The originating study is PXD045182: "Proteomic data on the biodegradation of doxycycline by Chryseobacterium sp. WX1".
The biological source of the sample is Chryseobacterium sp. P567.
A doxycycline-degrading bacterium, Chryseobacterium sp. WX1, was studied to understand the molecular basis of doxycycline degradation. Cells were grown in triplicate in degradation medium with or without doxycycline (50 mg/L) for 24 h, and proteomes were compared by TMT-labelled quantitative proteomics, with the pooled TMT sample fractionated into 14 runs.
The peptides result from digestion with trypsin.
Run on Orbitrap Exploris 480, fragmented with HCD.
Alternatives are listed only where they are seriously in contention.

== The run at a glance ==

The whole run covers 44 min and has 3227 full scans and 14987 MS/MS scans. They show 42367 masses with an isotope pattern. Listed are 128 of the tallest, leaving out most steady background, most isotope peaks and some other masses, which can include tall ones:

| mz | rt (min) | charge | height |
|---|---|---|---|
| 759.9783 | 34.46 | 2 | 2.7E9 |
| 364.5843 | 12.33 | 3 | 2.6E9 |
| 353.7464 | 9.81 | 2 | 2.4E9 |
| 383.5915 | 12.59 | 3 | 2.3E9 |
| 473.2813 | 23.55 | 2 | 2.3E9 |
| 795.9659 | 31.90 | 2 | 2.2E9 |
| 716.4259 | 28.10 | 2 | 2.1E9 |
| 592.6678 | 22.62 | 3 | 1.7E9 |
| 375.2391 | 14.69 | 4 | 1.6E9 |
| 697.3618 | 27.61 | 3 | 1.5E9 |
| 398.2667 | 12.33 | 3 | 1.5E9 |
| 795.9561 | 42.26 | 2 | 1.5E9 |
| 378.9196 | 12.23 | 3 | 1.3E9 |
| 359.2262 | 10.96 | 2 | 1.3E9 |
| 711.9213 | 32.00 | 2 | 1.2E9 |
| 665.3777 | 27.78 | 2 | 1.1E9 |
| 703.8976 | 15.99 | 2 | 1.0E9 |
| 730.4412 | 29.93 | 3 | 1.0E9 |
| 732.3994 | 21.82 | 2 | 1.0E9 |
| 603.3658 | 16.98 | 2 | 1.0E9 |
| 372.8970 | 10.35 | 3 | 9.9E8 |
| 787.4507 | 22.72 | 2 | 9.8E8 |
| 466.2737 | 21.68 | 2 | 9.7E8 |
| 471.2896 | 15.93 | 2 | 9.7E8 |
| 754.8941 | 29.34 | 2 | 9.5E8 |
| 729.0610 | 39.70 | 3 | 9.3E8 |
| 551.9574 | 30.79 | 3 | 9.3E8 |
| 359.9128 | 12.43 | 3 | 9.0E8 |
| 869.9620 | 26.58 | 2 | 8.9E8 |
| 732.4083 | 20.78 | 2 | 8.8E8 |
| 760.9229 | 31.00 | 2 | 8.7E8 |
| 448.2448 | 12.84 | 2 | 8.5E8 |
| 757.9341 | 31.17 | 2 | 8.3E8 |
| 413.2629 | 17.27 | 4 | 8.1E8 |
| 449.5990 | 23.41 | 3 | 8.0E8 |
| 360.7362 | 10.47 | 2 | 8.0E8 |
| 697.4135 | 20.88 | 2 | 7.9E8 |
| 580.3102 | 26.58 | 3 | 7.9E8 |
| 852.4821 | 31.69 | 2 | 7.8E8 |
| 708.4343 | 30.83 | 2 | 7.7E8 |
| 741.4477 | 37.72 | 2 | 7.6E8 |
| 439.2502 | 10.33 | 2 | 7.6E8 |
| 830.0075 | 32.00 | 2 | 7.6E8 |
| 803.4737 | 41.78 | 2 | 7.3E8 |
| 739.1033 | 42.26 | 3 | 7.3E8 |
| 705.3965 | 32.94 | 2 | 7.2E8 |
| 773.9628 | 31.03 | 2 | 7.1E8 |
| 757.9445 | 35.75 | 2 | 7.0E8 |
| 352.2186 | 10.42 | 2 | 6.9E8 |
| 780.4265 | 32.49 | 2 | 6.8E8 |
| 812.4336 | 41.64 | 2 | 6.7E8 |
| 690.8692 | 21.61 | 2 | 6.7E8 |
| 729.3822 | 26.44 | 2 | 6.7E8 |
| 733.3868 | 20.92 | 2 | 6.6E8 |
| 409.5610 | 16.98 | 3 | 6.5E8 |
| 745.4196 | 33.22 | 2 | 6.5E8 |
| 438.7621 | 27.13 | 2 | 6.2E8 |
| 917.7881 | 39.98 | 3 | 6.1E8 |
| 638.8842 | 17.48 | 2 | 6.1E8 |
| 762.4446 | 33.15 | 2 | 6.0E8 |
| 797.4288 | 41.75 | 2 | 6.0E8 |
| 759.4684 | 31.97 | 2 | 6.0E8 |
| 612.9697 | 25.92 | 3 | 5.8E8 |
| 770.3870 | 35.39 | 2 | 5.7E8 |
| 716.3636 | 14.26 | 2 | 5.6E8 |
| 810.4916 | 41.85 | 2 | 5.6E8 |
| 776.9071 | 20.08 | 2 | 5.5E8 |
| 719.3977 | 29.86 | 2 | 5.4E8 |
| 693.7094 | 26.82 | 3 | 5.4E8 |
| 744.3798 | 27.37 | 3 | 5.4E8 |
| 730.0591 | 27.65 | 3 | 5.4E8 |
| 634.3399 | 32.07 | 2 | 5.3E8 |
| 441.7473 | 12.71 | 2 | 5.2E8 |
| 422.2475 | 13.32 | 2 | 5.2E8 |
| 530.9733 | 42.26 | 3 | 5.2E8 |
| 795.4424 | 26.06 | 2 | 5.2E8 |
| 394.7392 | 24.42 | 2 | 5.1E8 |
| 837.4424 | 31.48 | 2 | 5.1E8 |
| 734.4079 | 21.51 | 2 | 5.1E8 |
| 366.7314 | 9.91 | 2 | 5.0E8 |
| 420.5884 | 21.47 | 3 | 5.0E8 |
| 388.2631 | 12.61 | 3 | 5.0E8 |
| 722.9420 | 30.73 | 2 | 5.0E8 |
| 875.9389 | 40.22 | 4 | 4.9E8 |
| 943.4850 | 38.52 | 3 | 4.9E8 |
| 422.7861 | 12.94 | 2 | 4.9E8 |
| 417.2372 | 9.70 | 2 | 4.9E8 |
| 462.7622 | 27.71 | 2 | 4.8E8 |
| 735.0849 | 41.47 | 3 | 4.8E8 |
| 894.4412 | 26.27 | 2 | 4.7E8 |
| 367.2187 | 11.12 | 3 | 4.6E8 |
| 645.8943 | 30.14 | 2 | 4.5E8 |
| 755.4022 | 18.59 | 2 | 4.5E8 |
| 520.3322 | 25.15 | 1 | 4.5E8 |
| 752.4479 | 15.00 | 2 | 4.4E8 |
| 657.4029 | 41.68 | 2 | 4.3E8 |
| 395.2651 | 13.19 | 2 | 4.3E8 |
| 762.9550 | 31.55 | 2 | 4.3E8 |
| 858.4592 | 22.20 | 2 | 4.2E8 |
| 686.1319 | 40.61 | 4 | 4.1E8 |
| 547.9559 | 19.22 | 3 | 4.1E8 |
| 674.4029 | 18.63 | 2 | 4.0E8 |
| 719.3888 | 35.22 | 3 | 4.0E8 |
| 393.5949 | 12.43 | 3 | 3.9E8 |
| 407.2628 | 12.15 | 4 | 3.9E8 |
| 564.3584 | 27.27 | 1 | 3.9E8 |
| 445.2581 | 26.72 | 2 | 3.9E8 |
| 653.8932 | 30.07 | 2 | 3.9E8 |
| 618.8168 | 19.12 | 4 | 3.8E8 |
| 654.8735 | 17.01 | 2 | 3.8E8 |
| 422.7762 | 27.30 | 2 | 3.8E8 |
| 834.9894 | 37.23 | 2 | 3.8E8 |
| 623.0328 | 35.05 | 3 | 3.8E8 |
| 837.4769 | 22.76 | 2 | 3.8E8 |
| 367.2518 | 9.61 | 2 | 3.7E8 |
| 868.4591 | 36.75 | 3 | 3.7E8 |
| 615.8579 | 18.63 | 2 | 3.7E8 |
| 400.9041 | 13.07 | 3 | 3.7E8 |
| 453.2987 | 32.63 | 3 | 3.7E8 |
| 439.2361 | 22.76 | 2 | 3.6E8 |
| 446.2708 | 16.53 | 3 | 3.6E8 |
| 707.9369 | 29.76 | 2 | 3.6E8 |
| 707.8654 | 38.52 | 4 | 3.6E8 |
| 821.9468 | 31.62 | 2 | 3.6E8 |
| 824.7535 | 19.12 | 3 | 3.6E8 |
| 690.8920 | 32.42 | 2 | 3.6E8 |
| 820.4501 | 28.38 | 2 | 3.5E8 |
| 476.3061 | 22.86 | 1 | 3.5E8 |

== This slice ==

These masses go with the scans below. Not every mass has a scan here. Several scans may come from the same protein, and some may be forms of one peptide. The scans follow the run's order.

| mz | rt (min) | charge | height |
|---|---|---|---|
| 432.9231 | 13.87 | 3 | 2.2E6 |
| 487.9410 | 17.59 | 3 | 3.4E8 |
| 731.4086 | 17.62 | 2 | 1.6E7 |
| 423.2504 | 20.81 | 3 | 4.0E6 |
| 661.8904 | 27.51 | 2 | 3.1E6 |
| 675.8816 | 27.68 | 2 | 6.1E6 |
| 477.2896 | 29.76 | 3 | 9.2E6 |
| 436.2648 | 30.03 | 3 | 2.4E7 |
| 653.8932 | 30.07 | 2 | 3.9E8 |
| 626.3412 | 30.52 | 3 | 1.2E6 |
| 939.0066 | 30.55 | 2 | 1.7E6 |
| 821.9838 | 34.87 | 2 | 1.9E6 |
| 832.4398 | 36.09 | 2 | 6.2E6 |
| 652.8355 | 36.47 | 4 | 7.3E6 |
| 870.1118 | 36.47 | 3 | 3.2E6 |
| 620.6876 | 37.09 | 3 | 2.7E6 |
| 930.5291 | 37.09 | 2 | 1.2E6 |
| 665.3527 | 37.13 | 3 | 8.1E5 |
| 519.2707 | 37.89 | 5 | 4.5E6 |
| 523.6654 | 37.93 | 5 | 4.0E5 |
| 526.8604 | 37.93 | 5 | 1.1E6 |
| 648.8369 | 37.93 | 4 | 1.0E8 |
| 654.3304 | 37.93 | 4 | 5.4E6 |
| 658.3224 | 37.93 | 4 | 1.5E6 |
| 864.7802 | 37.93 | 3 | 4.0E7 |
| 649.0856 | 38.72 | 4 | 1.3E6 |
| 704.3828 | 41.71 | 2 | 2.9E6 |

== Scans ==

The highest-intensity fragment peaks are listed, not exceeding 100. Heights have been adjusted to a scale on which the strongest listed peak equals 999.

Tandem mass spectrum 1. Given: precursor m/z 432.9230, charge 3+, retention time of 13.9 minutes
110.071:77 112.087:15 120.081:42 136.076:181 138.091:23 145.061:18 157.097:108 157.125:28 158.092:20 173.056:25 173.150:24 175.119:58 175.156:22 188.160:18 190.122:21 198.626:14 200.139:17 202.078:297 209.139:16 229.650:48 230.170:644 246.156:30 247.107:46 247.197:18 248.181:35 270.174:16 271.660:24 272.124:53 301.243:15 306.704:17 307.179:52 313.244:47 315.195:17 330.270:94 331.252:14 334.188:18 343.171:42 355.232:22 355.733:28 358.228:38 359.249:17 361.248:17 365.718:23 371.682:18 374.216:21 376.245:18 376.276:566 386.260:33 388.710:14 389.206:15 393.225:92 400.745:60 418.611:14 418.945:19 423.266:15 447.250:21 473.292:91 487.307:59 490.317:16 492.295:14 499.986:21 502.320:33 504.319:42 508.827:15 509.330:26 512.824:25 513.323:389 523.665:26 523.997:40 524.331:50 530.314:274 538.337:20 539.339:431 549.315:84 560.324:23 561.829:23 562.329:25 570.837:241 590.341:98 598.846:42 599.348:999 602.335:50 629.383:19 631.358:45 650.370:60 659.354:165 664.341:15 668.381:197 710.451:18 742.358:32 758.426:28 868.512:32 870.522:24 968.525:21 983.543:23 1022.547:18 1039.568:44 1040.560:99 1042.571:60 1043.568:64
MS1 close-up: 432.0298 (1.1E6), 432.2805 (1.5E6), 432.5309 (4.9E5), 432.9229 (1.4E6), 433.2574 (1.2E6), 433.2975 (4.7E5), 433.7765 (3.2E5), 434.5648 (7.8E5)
Shortlist:
1. VGDK(tmt)EYK(tmt) - 0.99
Annotation: 376.276 y1 | 539.339 y2 | 270.174 y2++ | 668.381 y3 | 513.323 y4++ | 570.837 y5++ | 599.348 y6++ | 157.097 b2 | 272.124 b3 | 629.383 b4 | 315.195 b4++ | 758.426 b5 | 359.249 y1-NH3 | 650.370 y3-H2O | 504.319 y4-H2O++ | 561.829 y5-H2O++ | 562.329 y5-NH3++ | 590.341 y6-H2O++ | 145.061 internal GD-CO | 173.056 internal GD | 473.292 internal DK(tmt) | 487.307 internal K(tmt)E | 530.314 internal GDK(tmt) | 602.335 internal DK(tmt)E | 659.354 internal GDK(tmt)E | 136.076 Imm-Y | 230.170 cleaved tag

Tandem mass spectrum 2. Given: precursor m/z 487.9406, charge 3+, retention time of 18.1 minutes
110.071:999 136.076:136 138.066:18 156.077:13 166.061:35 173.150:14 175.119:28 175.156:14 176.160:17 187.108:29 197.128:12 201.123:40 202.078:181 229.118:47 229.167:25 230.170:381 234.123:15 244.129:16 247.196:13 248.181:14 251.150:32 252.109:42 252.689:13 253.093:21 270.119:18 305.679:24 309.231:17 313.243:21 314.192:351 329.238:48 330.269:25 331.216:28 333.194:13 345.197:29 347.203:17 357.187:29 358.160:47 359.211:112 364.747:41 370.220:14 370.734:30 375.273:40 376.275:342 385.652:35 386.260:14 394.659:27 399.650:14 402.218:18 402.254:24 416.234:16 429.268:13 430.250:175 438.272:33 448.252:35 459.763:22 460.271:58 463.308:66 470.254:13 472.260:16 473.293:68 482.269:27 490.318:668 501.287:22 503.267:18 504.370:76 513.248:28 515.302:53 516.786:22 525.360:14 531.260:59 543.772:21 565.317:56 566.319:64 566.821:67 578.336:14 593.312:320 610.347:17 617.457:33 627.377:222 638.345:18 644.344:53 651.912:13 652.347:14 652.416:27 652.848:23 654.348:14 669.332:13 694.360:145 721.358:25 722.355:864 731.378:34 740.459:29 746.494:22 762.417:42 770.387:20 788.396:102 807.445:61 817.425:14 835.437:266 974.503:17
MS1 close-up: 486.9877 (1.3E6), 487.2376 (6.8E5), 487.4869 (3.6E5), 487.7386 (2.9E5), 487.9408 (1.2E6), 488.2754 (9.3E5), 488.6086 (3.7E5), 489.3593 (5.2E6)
Shortlist:
1. (tmt)-EAYEIHNK(tmt) - 0.99
Annotation: 376.275 y1 | 490.318 y2 | 627.377 y3 | 314.192 y3++ | 740.459 y4 | 370.734 y4++ | 516.786 y6++ | 359.211 b1 | 430.250 b2 | 593.312 b3 | 722.355 b4 | 835.437 b5 | 543.772 b7++ | 473.293 y2-NH3 | 610.347 y3-NH3 | 305.679 y3-NH3++ | 817.425 b5-H2O | 331.216 a1 | 402.254 a2 | 565.317 a3 | 694.360 a4 | 807.445 a5 | 482.269 parent-NH3+++ | 251.150 internal IH | 252.109 internal HN | 110.071 Imm-H | 136.076 Imm-Y | 230.170 cleaved tag

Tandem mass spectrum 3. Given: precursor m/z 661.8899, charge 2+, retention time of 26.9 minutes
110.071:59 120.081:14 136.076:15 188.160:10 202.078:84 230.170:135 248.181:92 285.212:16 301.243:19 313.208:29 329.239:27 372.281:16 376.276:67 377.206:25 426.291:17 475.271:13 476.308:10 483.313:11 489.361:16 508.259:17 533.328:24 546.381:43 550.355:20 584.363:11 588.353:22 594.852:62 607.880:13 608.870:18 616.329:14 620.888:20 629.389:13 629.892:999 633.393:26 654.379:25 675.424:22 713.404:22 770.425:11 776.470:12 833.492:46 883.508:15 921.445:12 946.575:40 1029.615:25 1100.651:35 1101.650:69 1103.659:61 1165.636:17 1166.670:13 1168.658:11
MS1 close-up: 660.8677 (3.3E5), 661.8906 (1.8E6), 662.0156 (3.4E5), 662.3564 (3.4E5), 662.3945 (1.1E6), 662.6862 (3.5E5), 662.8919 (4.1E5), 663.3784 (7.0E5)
Shortlist:
1. (tmt)-M(ox)LGTEGLK(tmt) - 0.90
Annotation: 376.276 y1 | 489.361 y2 | 546.381 y3 | 675.424 y4 | 776.470 y5 | 833.492 y6 | 946.575 y7 | 377.206 b1 | 426.291 b2-CH4SO | 483.313 b3-CH4SO | 584.363 b4-CH4SO | 713.404 b5-CH4SO | 770.425 b6-CH4SO | 883.508 b7-CH4SO | 629.892 parent-CH4SO++ | 230.170 cleaved tag

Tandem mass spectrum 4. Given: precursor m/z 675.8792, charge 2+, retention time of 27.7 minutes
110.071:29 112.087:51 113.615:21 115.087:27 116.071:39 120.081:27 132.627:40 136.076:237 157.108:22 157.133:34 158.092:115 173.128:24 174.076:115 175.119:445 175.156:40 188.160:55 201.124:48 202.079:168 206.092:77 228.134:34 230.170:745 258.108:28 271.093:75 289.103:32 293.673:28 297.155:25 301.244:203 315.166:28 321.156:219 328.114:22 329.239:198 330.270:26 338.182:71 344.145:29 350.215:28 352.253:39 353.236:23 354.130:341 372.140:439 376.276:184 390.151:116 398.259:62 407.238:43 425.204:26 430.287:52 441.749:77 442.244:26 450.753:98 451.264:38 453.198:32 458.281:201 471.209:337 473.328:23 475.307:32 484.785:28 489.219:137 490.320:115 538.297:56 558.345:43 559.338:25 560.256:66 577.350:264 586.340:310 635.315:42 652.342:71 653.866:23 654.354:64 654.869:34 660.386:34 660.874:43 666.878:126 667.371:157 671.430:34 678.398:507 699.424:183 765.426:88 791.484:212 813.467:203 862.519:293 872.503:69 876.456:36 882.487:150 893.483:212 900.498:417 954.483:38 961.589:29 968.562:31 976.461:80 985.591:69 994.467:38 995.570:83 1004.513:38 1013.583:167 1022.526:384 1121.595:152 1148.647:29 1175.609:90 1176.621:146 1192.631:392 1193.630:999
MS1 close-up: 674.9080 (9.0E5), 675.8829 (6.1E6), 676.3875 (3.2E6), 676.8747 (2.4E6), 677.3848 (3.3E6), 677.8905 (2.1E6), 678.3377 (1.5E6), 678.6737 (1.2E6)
Shortlist:
1. (tmt)-VEQLNSIYR - 0.99
Annotation: 175.119 y1 | 338.182 y2 | 451.264 y3 | 538.297 y4 | 652.342 y5 | 765.426 y6 | 893.483 y7 | 1022.526 y8 | 329.239 b1 | 458.281 b2 | 586.340 b3 | 699.424 b4 | 813.467 b5 | 900.498 b6 | 1013.583 b7 | 157.108 y1-H2O | 158.092 y1-NH3 | 321.156 y2-NH3 | 635.315 y5-NH3 | 876.456 y7-NH3 | 1004.513 y8-H2O | 882.487 b6-H2O | 995.570 b7-H2O | 301.244 a1 | 430.287 a2 | 558.345 a3 | 671.430 a4 | 872.503 a6 | 985.591 a7 | 666.878 parent-H2O++ | 667.371 parent-NH3++ | 297.155 internal LNS-H2O | 315.166 internal LNS | 112.087 Imm-R-NH3 | 136.076 Imm-Y | 230.170 cleaved tag

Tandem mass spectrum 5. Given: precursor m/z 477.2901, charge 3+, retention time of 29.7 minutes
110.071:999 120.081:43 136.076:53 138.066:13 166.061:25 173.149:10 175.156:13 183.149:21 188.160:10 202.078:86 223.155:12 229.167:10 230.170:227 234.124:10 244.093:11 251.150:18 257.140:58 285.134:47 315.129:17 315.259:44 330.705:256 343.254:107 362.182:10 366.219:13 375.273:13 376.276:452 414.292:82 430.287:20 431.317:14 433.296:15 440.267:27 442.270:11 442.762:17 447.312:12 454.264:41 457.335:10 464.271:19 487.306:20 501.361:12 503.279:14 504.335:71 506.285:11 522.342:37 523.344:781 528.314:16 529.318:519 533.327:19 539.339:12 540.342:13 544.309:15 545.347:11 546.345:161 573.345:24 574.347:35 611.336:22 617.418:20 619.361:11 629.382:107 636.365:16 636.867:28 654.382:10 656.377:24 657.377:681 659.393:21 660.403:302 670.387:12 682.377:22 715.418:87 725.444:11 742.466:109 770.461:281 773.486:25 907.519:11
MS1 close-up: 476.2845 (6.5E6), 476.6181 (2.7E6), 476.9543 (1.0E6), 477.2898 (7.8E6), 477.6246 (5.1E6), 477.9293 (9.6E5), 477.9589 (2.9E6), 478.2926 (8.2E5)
Shortlist:
1. (tmt)-IADQIHFK(tmt) - 0.99
Annotation: 376.276 y1 | 523.344 y2 | 660.403 y3 | 330.705 y3++ | 773.486 y4 | 544.309 y7++ | 343.254 b1 | 414.292 b2 | 529.318 b3 | 657.377 b4 | 770.461 b5 | 907.519 b6 | 454.264 b6++ | 442.762 y5-NH3++ | 315.259 a1 | 629.382 a4 | 742.466 a5 | 223.155 internal IH-CO | 244.093 internal DQ | 251.150 internal IH | 257.140 internal HF-CO | 285.134 internal HF | 315.129 internal ADQ | 110.071 Imm-H | 120.081 Imm-F | 230.170 cleaved tag

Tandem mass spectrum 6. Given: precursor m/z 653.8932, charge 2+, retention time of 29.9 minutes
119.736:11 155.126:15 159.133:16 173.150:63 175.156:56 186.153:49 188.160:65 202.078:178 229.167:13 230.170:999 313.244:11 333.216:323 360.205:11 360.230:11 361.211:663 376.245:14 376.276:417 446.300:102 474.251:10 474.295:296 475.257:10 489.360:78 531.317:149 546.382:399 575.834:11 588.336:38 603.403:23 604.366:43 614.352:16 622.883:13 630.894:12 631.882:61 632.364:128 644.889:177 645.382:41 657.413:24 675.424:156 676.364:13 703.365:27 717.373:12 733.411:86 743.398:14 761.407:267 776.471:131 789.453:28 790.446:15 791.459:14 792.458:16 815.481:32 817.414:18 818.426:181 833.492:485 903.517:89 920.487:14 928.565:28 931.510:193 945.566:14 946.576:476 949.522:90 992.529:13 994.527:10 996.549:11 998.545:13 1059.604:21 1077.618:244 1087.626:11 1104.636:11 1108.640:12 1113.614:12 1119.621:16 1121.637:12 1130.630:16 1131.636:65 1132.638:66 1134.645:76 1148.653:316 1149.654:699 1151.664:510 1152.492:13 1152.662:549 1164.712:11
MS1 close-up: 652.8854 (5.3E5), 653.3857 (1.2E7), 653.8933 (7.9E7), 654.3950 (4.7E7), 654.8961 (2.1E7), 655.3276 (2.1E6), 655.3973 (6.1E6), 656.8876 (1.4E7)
Against scan 3, the neutral mass is about 15.99 Da lighter. The peaks in common include scan 3's y1, y2, y3, y4, y5, y6 and y7. Shifted by that mass: scan 3's b1 to 361.211.
Shortlist:
1. (tmt)-MLGTEGLK(tmt) - 0.99
Annotation: 376.276 y1 | 489.360 y2 | 546.382 y3 | 675.424 y4 | 776.471 y5 | 833.492 y6 | 946.576 y7 | 361.211 b1 | 474.295 b2 | 531.317 b3 | 632.364 b4 | 761.407 b5 | 818.426 b6 | 931.510 b7 | 657.413 y4-H2O | 815.481 y6-H2O | 928.565 y7-H2O | 614.352 b4-H2O | 743.398 b5-H2O | 333.216 a1 | 446.300 a2 | 604.366 a4 | 733.411 a5 | 903.517 a7 | 644.889 parent-H2O++ | 645.382 parent-NH3++ | 230.170 cleaved tag

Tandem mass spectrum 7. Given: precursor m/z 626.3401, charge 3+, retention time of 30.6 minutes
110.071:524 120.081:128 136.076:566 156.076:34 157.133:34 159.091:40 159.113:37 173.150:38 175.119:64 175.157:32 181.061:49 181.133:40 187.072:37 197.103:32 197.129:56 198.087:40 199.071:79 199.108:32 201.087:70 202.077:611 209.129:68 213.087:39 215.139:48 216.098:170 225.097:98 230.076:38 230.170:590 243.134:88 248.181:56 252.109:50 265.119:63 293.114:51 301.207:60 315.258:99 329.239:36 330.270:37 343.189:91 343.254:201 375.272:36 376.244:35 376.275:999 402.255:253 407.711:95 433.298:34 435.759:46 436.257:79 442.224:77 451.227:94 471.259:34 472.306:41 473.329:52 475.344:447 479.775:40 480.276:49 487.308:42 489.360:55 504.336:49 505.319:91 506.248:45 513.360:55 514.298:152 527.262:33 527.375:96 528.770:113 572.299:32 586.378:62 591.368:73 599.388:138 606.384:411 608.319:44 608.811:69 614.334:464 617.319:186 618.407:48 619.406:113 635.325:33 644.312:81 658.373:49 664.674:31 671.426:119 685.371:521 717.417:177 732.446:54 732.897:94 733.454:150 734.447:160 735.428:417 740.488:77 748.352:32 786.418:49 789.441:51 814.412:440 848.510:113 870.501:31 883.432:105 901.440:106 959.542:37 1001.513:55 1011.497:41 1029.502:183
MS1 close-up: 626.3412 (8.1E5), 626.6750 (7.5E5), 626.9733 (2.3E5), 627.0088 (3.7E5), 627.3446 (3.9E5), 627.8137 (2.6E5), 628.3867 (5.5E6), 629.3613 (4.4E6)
Shortlist:
1. (tmt)-ATPDAESQLEMVK(tmt) - 0.99
Annotation: 376.275 y1 | 475.344 y2 | 606.384 y3 | 735.428 y4 | 848.510 y5 | 301.207 b1 | 402.255 b2 | 614.334 b4 | 685.371 b5 | 814.412 b6 | 901.440 b7 | 1029.502 b8 | 717.417 y4-H2O | 959.542 y6-NH3 | 480.276 y6-NH3++ | 883.432 b7-H2O | 1011.497 b8-H2O | 786.418 a6 | 1001.513 a8 | 230.170 cleaved tag

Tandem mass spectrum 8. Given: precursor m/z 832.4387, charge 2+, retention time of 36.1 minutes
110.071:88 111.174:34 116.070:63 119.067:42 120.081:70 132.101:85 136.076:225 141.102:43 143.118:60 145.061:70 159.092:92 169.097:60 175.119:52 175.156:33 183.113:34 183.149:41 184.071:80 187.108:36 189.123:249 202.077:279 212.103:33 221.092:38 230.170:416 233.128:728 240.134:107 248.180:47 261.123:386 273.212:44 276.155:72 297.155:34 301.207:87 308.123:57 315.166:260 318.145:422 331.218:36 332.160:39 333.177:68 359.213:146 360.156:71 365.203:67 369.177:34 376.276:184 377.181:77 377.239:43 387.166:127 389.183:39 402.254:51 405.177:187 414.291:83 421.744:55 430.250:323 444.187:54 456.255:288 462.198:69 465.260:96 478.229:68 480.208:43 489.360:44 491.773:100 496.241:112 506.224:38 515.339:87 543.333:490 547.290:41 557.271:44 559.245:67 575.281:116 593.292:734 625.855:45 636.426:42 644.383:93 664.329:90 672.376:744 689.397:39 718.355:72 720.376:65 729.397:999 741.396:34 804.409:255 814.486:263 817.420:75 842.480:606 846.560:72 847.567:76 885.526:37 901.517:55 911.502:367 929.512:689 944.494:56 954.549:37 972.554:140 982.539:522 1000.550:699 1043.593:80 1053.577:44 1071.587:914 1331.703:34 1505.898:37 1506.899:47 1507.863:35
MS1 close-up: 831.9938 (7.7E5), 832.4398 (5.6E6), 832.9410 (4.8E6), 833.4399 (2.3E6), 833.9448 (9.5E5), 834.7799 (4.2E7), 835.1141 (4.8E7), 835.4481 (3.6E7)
Shortlist:
1. (tmt)-EAIEGISAAPYGSGL - 0.99
Annotation: 132.101 y1 | 189.123 y2 | 276.155 y3 | 333.177 y4 | 496.241 y5 | 593.292 y6 | 664.329 y7 | 359.213 b1 | 430.250 b2 | 543.333 b3 | 672.376 b4 | 729.397 b5 | 842.480 b6 | 929.512 b7 | 1000.550 b8 | 1071.587 b9 | 1331.703 b11 | 315.166 y4-H2O | 478.229 y5-H2O | 575.281 y6-H2O | 911.502 b7-H2O | 982.539 b8-H2O | 1053.577 b9-H2O | 331.218 a1 | 402.254 a2 | 515.339 a3 | 644.383 a4 | 814.486 a6 | 901.517 a7 | 972.554 a8 | 1043.593 a9 | 141.102 internal AP-CO | 145.061 internal GS | 169.097 internal AP | 221.092 internal YG | 233.128 internal PY-CO | 240.134 internal AAP | 261.123 internal PY | 308.123 internal YGS | 318.145 internal PYG | 332.160 internal APY | 389.183 internal APYG | 405.177 internal PYGS | 462.198 internal PYGSG | 136.076 Imm-Y | 230.170 cleaved tag

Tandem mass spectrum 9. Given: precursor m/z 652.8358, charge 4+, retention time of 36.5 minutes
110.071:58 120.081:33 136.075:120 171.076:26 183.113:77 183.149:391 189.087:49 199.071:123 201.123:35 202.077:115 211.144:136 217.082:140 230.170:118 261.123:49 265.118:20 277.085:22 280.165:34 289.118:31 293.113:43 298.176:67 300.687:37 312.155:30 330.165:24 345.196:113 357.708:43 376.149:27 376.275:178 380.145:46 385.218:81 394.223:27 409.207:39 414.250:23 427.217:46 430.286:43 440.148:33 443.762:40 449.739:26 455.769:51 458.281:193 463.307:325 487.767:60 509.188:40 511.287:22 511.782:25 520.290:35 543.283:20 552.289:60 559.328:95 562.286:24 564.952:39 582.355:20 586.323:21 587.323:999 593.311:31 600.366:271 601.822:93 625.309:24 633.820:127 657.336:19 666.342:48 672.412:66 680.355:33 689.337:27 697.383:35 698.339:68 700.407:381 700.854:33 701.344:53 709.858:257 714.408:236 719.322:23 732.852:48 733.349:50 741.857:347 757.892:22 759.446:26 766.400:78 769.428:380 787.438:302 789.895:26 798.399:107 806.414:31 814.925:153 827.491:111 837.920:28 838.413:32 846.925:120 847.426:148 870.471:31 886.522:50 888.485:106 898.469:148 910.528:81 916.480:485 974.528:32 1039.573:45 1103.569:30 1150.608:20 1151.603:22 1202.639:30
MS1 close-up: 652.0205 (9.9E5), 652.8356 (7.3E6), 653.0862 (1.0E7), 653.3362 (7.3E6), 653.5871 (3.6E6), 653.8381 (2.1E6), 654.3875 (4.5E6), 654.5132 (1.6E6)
Shortlist:
1. (tmt)-DLEISEPLSEYEM(ox)LNHSK(tmt) - 0.99
Annotation: 376.275 y1 | 463.307 y2 | 600.366 y3 | 300.687 y3++ | 714.408 y4 | 357.708 y4++ | 827.491 y5 | 414.250 y5++ | 974.528 y6 | 487.767 y6++ | 1103.569 y7 | 552.289 y7++ | 633.820 y8++ | 698.339 y9++ | 741.857 y10++ | 798.399 y11++ | 846.925 y12++ | 564.952 y12+++ | 345.196 b1 | 458.281 b2 | 587.323 b3 | 700.407 b4 | 787.438 b5 | 916.480 b6 | 582.355 y3-H2O | 697.383 y4-NH3 | 910.528 y6-CH4SO | 455.769 y6-CH4SO++ | 1039.573 y7-CH4SO | 520.290 y7-CH4SO++ | 543.283 y7-H2O++ | 1202.639 y8-CH4SO | 601.822 y8-CH4SO++ | 625.309 y8-NH3++ | 666.342 y9-CH4SO++ | 689.337 y9-H2O++ | 709.858 y10-CH4SO++ | 732.852 y10-H2O++ | 733.349 y10-NH3++ | 766.400 y11-CH4SO++ | 814.925 y12-CH4SO++ | 837.920 y12-H2O++ | 838.413 y12-NH3++ | 769.428 b5-H2O | 898.469 b6-H2O | 430.286 a2 | 559.328 a3 | 672.412 a4 | 759.446 a5 | 888.485 a6 | 183.113 internal IS-H2O | 183.149 internal PL-CO | 189.087 internal SE-CO | 199.071 internal SE-H2O | 201.123 internal IS | 211.144 internal PL | 217.082 internal SE | 265.118 internal EY-CO | 277.085 internal EM(ox) | 280.165 internal PLS-H2O | 293.113 internal EY | 298.176 internal PLS | 312.155 internal EIS-H2O | 330.165 internal EIS | 380.145 internal SEY | 427.217 internal ISEP | 440.148 internal YEM(ox) | 509.188 internal SEYE | 719.322 internal PLSEYE | 110.071 Imm-H | 136.075 Imm-Y | 230.170 cleaved tag | 847.426 y12++ iso1

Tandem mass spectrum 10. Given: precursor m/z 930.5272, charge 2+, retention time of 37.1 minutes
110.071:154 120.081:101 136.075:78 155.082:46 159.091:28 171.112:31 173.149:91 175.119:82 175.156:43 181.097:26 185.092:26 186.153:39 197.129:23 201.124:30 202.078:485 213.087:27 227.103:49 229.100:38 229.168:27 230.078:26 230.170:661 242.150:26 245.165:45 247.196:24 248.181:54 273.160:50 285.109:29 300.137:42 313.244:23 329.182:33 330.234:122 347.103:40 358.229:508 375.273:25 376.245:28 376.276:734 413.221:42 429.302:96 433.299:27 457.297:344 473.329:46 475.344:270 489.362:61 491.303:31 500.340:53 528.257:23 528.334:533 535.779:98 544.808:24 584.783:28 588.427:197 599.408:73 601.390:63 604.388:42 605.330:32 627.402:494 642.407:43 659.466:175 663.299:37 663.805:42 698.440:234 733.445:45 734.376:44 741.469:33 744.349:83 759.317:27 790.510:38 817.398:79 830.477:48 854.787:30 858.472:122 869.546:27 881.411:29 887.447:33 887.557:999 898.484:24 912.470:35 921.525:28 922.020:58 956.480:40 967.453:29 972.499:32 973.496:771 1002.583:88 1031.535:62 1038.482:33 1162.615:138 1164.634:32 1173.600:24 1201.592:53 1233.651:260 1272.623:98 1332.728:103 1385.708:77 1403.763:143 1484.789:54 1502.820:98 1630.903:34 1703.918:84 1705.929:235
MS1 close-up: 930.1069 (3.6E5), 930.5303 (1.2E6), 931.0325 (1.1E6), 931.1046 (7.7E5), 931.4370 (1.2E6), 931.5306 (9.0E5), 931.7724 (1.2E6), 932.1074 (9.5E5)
Shortlist:
1. (tmt)-QVAVAC(cam)DPMALVK(tmt) - 0.99
Annotation: 376.276 y1 | 475.344 y2 | 588.427 y3 | 659.466 y4 | 790.510 y5 | 887.557 y6 | 1002.583 y7 | 1162.615 y8 | 1233.651 y9 | 1332.728 y10 | 1403.763 y11 | 1502.820 y12 | 358.229 b1 | 457.297 b2 | 528.334 b3 | 627.402 b4 | 698.440 b5 | 858.472 b6 | 973.496 b7 | 1201.592 b9 | 1272.623 b10 | 1385.708 b11 | 1484.789 b12 | 330.234 a1 | 429.302 a2 | 500.340 a3 | 599.408 a4 | 830.477 a6 | 1173.600 a9 | 921.525 parent-H2O++ | 922.020 parent-NH3++ | 171.112 internal VA | 185.092 internal DP-CO | 213.087 internal DP | 229.100 internal PM | 242.150 internal AVA | 300.137 internal PMA | 347.103 internal AC(cam)D | 413.221 internal PMAL | 230.170 cleaved tag

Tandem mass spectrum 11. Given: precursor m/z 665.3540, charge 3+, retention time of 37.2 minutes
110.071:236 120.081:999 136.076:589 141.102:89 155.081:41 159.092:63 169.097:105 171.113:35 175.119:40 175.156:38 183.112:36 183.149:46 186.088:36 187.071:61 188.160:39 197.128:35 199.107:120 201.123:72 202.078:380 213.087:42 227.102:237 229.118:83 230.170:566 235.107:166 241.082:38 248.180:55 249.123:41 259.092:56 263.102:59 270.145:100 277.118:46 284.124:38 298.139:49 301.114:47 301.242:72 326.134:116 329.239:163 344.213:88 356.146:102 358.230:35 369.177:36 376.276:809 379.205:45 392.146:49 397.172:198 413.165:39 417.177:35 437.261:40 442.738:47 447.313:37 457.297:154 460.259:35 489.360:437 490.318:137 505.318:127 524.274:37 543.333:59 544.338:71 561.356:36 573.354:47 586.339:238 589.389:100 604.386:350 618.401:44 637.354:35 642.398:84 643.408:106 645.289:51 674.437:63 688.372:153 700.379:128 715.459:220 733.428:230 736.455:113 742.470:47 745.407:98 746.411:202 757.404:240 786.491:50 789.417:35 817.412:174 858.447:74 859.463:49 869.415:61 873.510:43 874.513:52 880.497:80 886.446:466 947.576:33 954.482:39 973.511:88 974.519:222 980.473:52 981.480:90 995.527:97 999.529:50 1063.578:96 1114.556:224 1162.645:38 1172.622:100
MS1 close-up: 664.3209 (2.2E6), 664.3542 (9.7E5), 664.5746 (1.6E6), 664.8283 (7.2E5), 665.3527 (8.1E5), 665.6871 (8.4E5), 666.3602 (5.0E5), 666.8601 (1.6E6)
Shortlist:
1. (tmt)-NLENGEIDFEDLK(tmt) - 0.99
Annotation: 376.276 y1 | 489.360 y2 | 604.386 y3 | 733.428 y4 | 880.497 y5 | 995.527 y6 | 344.213 b1 | 457.297 b2 | 586.339 b3 | 700.379 b4 | 757.404 b5 | 886.446 b6 | 999.529 b7 | 1114.556 b8 | 817.412 y12-NH3++ | 869.415 b6-NH3 | 858.447 a6 | 301.114 internal ENG | 392.146 internal DFE | 120.081 Imm-F | 230.170 cleaved tag

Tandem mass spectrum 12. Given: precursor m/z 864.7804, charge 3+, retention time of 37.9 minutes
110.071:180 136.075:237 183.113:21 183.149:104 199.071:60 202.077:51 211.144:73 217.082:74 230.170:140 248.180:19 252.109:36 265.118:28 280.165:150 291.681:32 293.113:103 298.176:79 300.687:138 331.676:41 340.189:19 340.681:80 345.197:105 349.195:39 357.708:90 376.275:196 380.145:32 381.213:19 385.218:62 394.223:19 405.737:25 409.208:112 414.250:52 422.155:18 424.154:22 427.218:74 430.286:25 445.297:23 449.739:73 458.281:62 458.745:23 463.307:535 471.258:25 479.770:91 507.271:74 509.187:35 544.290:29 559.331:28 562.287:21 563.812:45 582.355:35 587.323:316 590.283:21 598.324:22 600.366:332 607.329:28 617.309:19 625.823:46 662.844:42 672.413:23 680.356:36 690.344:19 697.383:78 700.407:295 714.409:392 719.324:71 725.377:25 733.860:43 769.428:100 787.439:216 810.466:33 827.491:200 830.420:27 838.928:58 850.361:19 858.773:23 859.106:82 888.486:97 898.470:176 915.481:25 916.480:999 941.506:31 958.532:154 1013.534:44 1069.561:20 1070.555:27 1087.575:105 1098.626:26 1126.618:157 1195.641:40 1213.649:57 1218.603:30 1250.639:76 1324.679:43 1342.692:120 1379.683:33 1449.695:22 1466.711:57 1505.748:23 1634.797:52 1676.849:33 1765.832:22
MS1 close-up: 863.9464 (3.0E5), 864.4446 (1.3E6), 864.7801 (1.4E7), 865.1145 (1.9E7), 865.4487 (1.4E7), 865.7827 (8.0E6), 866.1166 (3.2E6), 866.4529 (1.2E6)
Compared with scan 9, this peptide measures about 15.99 Da lighter. Recurring here: scan 9's y1, y2, y3, y3++, y4, y4++, y5 and y5++. Shifted by that mass, divided by the ion's charge: scan 9's y6 to 958.532, y6++ to 479.770, y7 to 1087.575, y7++ to 544.290, y8++ to 625.823.
Shortlist:
1. (tmt)-DLEISEPLSEYEMLNHSK(tmt) - 0.99
Annotation: 376.275 y1 | 463.307 y2 | 600.366 y3 | 300.687 y3++ | 714.409 y4 | 357.708 y4++ | 827.491 y5 | 414.250 y5++ | 958.532 y6 | 479.770 y6++ | 1087.575 y7 | 544.290 y7++ | 1250.639 y8 | 625.823 y8++ | 1379.683 y9 | 690.344 y9++ | 1466.711 y10 | 733.860 y10++ | 1676.849 y12 | 838.928 y12++ | 345.197 b1 | 458.281 b2 | 587.323 b3 | 700.407 b4 | 787.439 b5 | 916.480 b6 | 1013.534 b7 | 1126.618 b8 | 1213.649 b9 | 1342.692 b10 | 1505.748 b11 | 1634.797 b12 | 1765.832 b13 | 445.297 y2-H2O | 582.355 y3-H2O | 291.681 y3-H2O++ | 697.383 y4-NH3 | 349.195 y4-NH3++ | 810.466 y5-NH3 | 405.737 y5-NH3++ | 941.506 y6-NH3 | 471.258 y6-NH3++ | 1069.561 y7-H2O | 1070.555 y7-NH3 | 617.309 y8-NH3++ | 1449.695 y10-NH3 | 830.420 y12-NH3++ | 769.428 b5-H2O | 898.470 b6-H2O | 1195.641 b9-H2O | 1324.679 b10-H2O | 430.286 a2 | 559.331 a3 | 672.413 a4 | 888.486 a6 | 1098.626 a8 | 858.773 parent-H2O+++ | 859.106 parent-NH3+++ | 183.149 internal PL-CO | 199.071 internal SE-H2O | 211.144 internal PL | 217.082 internal SE | 252.109 internal NH | 265.118 internal EY-CO | 280.165 internal PLS-H2O | 293.113 internal EY | 298.176 internal PLS | 340.189 internal EPL | 380.145 internal SEY | 422.155 internal EYE | 424.154 internal YEM | 427.218 internal ISEP | 509.187 internal SEYE | 590.283 internal PLSEY | 719.324 internal PLSEYE | 110.071 Imm-H | 136.075 Imm-Y | 230.170 cleaved tag

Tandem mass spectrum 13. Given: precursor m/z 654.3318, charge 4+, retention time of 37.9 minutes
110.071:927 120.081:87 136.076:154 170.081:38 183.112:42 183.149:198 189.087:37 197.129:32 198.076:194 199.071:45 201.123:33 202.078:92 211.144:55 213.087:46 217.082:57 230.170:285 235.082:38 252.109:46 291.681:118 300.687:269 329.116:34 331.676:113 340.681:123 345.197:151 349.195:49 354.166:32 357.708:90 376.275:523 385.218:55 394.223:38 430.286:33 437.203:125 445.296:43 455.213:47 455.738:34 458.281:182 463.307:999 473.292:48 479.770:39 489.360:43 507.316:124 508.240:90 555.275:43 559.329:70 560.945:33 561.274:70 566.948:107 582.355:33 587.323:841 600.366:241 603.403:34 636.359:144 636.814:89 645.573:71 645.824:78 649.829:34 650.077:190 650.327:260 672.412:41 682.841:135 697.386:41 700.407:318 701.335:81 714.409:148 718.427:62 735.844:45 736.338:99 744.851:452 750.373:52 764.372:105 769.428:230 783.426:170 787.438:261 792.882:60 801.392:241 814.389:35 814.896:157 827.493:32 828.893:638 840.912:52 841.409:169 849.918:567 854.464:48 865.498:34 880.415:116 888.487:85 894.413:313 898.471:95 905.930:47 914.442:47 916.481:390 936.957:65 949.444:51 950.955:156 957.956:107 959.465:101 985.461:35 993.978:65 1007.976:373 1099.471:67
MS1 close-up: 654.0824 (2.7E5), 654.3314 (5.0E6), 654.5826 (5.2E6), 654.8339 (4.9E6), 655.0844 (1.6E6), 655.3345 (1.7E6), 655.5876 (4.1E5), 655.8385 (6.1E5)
Relative to scan 12, the neutral mass is about 21.98 Da heavier. Shared peaks include scan 12's y1, y2, y3, y3++, y4, y4++, y5 and y6++. Shifted by that mass, divided by the ion's charge: scan 12's y8++ to 636.814, y9++ to 701.335, y10++ to 744.851, y12++ to 849.918.
Shortlist:
1. (tmt)-DLEISEPLSEYEMLNHSK(tmt) with a sodium ion in place of a proton (+21.982 Da) (unlocalised) - 0.90
Annotation: 376.275 y1 | 463.307 y2 | 600.366 y3 | 300.687 y3++ | 714.409 y4 | 357.708 y4++ | 827.493 y5 | 479.770 y6++ | 636.814 y8++ | 701.335 y9++ | 744.851 y10++ | 801.392 y11++ | 849.918 y12++ | 566.948 y12+++ | 914.442 y13++ | 957.956 y14++ | 345.197 b1 | 458.281 b2 | 587.323 b3 | 700.407 b4 | 787.438 b5 | 916.481 b6 | 445.296 y2-H2O | 582.355 y3-H2O | 291.681 y3-H2O++ | 697.386 y4-NH3 | 349.195 y4-NH3++ | 735.844 y10-H2O++ | 736.338 y10-NH3++ | 792.882 y11-NH3++ | 840.912 y12-H2O++ | 841.409 y12-NH3++ | 905.930 y13-NH3++ | 949.444 y14-NH3++ | 769.428 b5-H2O | 898.471 b6-H2O | 430.286 a2 | 559.329 a3 | 672.412 a4 | 888.487 a6 | 649.829 parent-H2O++++ | 650.077 parent-NH3++++ | 183.112 internal IS-H2O | 183.149 internal PL-CO | 189.087 internal SE-CO | 199.071 internal SE-H2O | 201.123 internal IS | 211.144 internal PL | 217.082 internal SE | 252.109 internal NH | 110.071 Imm-H | 136.076 Imm-Y | 230.170 cleaved tag | 650.327 parent-NH3++++ iso1

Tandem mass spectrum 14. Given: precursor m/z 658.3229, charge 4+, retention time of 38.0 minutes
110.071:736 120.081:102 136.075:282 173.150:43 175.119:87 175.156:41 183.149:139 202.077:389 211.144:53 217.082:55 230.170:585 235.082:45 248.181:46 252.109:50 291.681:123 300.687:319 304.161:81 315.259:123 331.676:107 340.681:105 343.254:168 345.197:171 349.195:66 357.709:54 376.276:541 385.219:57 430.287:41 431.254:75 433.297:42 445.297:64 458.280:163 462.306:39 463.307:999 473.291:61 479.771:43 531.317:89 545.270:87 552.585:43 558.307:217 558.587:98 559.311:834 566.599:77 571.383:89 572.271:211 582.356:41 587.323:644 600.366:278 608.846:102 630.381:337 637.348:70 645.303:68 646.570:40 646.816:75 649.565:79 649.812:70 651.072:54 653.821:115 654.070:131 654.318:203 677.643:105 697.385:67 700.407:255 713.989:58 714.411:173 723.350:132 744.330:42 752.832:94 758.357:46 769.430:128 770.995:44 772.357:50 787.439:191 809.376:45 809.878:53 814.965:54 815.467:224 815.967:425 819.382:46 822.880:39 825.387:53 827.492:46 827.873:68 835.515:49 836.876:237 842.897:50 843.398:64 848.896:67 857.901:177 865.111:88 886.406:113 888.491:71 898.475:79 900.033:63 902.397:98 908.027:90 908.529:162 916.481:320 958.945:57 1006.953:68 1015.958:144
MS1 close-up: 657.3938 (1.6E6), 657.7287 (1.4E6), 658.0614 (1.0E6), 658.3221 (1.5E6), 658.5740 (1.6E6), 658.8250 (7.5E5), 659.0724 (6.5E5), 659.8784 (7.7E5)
Relative to scan 12, the neutral mass is about 37.94 Da heavier. The peaks in common include scan 12's y1, y2, y3, y3++, y4, y4++, y5 and y6++. Shifted by that mass, divided by the ion's charge: that scan's y10++ to 752.832, y12++ to 857.901.
Shortlist:
1. (tmt)-DLEISEPLSEYEMLNHSK(tmt) plus a calcium ion in place of two protons (+37.947 Da), site not determined - 0.90
Annotation: 376.276 y1 | 463.307 y2 | 600.366 y3 | 300.687 y3++ | 714.411 y4 | 357.709 y4++ | 827.492 y5 | 479.771 y6++ | 752.832 y10++ | 809.376 y11++ | 857.901 y12++ | 572.271 y12+++ | 345.197 b1 | 458.280 b2 | 587.323 b3 | 700.407 b4 | 787.439 b5 | 916.481 b6 | 445.297 y2-H2O | 582.356 y3-H2O | 291.681 y3-H2O++ | 697.385 y4-NH3 | 349.195 y4-NH3++ | 848.896 y12-H2O++ | 769.430 b5-H2O | 898.475 b6-H2O | 430.287 a2 | 888.491 a6 | 653.821 parent-H2O++++ | 654.070 parent-NH3++++ | 183.149 internal PL-CO | 211.144 internal PL | 217.082 internal SE | 252.109 internal NH | 110.071 Imm-H | 136.075 Imm-Y | 230.170 cleaved tag | 654.318 parent-NH3++++ iso1 | 809.878 y11++ iso1

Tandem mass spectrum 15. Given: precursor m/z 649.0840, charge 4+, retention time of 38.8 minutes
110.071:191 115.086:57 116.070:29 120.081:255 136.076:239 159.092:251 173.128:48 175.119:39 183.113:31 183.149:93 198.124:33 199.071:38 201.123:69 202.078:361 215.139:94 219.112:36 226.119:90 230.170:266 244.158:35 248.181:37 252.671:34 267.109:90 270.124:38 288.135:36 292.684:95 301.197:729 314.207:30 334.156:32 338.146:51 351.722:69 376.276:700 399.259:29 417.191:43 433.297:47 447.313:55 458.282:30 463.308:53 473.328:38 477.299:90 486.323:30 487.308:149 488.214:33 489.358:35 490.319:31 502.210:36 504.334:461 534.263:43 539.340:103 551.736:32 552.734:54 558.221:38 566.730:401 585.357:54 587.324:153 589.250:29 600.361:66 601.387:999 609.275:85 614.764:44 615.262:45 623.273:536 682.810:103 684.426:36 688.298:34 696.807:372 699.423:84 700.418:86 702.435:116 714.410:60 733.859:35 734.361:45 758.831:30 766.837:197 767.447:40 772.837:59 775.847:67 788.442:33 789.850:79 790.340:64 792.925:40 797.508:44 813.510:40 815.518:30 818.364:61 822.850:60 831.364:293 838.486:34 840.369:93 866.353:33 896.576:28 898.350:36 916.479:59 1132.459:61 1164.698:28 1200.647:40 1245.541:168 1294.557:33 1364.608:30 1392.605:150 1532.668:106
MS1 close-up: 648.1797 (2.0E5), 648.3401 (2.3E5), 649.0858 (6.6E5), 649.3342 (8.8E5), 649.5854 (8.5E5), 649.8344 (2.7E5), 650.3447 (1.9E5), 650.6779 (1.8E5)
Shortlist:
1. (tmt)-DLEISEPLSEYEMLNHSK(tmt) at M+1 - 0.60
2. (tmt)-DLEISEPLSEYEMLN(deam)HSK(tmt) - 0.05
Annotation, assuming the first: 376.276 y1 | 463.308 y2 | 600.361 y3 | 714.410 y4 | 733.859 y10++ | 458.282 b2 | 587.324 b3 | 916.479 b6 | 110.071 Imm-H | 136.076 Imm-Y | 230.170 cleaved tag | 734.361 y10++ iso1

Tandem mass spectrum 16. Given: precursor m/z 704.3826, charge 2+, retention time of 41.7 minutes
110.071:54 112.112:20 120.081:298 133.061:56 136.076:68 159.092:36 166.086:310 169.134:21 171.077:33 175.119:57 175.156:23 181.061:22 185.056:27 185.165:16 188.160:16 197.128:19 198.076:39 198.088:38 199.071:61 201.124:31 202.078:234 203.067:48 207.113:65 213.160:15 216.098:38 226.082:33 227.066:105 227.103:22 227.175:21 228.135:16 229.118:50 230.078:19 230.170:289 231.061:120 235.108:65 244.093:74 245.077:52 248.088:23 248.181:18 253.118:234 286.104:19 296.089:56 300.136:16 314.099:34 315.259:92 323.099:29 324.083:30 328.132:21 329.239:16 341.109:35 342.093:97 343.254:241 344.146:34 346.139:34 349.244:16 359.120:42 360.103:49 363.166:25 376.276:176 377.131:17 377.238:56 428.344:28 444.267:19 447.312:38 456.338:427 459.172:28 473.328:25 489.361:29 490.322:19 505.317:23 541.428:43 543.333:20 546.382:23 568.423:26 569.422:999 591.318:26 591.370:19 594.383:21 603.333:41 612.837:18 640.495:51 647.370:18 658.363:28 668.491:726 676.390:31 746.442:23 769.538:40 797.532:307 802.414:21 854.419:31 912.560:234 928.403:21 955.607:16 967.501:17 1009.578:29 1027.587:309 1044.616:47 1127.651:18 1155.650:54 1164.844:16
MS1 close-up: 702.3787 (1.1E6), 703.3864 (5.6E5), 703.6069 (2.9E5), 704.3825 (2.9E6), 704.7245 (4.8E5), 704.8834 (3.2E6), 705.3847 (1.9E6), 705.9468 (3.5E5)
Shortlist:
1. (tmt)-ILLVEDDQSF - 0.99
Annotation: 166.086 y1 | 253.118 y2 | 343.254 b1 | 456.338 b2 | 569.422 b3 | 668.491 b4 | 797.532 b5 | 912.560 b6 | 1027.587 b7 | 1155.650 b8 | 235.108 y2-H2O | 363.166 y3-H2O | 1009.578 b7-H2O | 315.259 a1 | 428.344 a2 | 541.428 a3 | 640.495 a4 | 769.538 a5 | 1127.651 a8 | 185.165 internal LV-CO | 198.088 internal QS-H2O | 201.124 internal VE-CO | 203.067 internal DD-CO | 213.160 internal LV | 216.098 internal QS | 227.066 internal ED-H2O | 227.175 internal LL | 229.118 internal VE | 231.061 internal DD | 244.093 internal DQ | 245.077 internal ED | 342.093 internal EDD-H2O | 344.146 internal VED | 359.120 internal DDQ | 360.103 internal EDD | 459.172 internal VEDD | 120.081 Imm-F | 230.170 cleaved tag

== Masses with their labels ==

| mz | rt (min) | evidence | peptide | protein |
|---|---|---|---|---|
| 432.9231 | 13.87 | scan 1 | VGDK(tmt)EYK(tmt) | DNA-binding response regulator (A0A0N0ZXA0) |
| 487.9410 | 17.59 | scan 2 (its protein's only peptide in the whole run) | (tmt)-EAYEIHNK(tmt) | dapA (rests on one peptide) |
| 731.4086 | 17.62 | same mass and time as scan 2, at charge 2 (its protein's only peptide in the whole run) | (tmt)-EAYEIHNK(tmt) | dapA (rests on one peptide) |
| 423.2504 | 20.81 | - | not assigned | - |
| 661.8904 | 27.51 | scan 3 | (tmt)-M(ox)LGTEGLK(tmt) | gcvP |
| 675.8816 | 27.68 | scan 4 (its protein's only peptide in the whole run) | (tmt)-VEQLNSIYR | PASTA domain-containing protein (A0A411DPF8) (rests on one peptide) |
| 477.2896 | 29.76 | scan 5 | (tmt)-IADQIHFK(tmt) | gcvP |
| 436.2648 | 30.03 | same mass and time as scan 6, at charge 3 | (tmt)-MLGTEGLK(tmt) | gcvP |
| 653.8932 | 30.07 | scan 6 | (tmt)-MLGTEGLK(tmt) | gcvP |
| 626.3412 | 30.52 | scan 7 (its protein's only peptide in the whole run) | (tmt)-ATPDAESQLEMVK(tmt) | Ring-cleaving dioxygenase (A0A411DKV8) (rests on one peptide) |
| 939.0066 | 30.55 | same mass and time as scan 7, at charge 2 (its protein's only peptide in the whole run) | (tmt)-ATPDAESQLEMVK(tmt) | Ring-cleaving dioxygenase (A0A411DKV8) (rests on one peptide) |
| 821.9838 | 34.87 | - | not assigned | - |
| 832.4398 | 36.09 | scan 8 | (tmt)-EAIEGISAAPYGSGL | a variant or close relative of gcvP |
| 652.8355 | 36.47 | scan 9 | (tmt)-DLEISEPLSEYEM(ox)LNHSK(tmt) | gcvP |
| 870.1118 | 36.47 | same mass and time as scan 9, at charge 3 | (tmt)-DLEISEPLSEYEM(ox)LNHSK(tmt) | gcvP |
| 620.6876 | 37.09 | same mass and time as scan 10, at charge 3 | (tmt)-QVAVAC(cam)DPMALVK(tmt) | gcvP |
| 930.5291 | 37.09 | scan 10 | (tmt)-QVAVAC(cam)DPMALVK(tmt) | gcvP |
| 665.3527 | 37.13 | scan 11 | (tmt)-NLENGEIDFEDLK(tmt) | gcvP |
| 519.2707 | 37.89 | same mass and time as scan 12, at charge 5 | (tmt)-DLEISEPLSEYEMLNHSK(tmt) | gcvP |
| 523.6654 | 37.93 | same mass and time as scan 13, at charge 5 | (tmt)-DLEISEPLSEYEMLNHSK(tmt) plus a sodium ion in place of a proton (+21.982 Da), site not determined | gcvP |
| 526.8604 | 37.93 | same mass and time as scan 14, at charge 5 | (tmt)-DLEISEPLSEYEMLNHSK(tmt) with a calcium ion in place of two protons (+37.947 Da); the site is not settled | gcvP |
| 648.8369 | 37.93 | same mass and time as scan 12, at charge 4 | (tmt)-DLEISEPLSEYEMLNHSK(tmt) | gcvP |
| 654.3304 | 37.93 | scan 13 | (tmt)-DLEISEPLSEYEMLNHSK(tmt) plus a sodium ion in place of a proton (+21.982 Da), site not determined | gcvP |
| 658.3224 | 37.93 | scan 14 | (tmt)-DLEISEPLSEYEMLNHSK(tmt) with a calcium ion in place of two protons (+37.947 Da); the site is not settled | gcvP |
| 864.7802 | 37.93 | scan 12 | (tmt)-DLEISEPLSEYEMLNHSK(tmt) | gcvP |
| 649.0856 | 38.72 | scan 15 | (tmt)-DLEISEPLSEYEMLNHSK(tmt) at M+1 (uncertain) | gcvP, if the peptide is right |
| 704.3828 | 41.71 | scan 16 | (tmt)-ILLVEDDQSF | DNA-binding response regulator (A0A0N0ZXA0) |

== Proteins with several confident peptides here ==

- Scans 1 and 16: 2 peptides of DNA-binding response regulator (AOB46_08200, A0A0N0ZXA0, Chryseobacterium indologenes). These scans cover residues 5-14 and 148-154 of its 228 residues.
- Scans 3, 5, 6, 8, 9, 10, 11, 12, 13 and 14: 6 peptides of glycine dehydrogenase (aminomethyl-transferring) (gcvP, A0A411DL98, Chryseobacterium indologenes) or of its close relatives. Scan 15 may belong here too.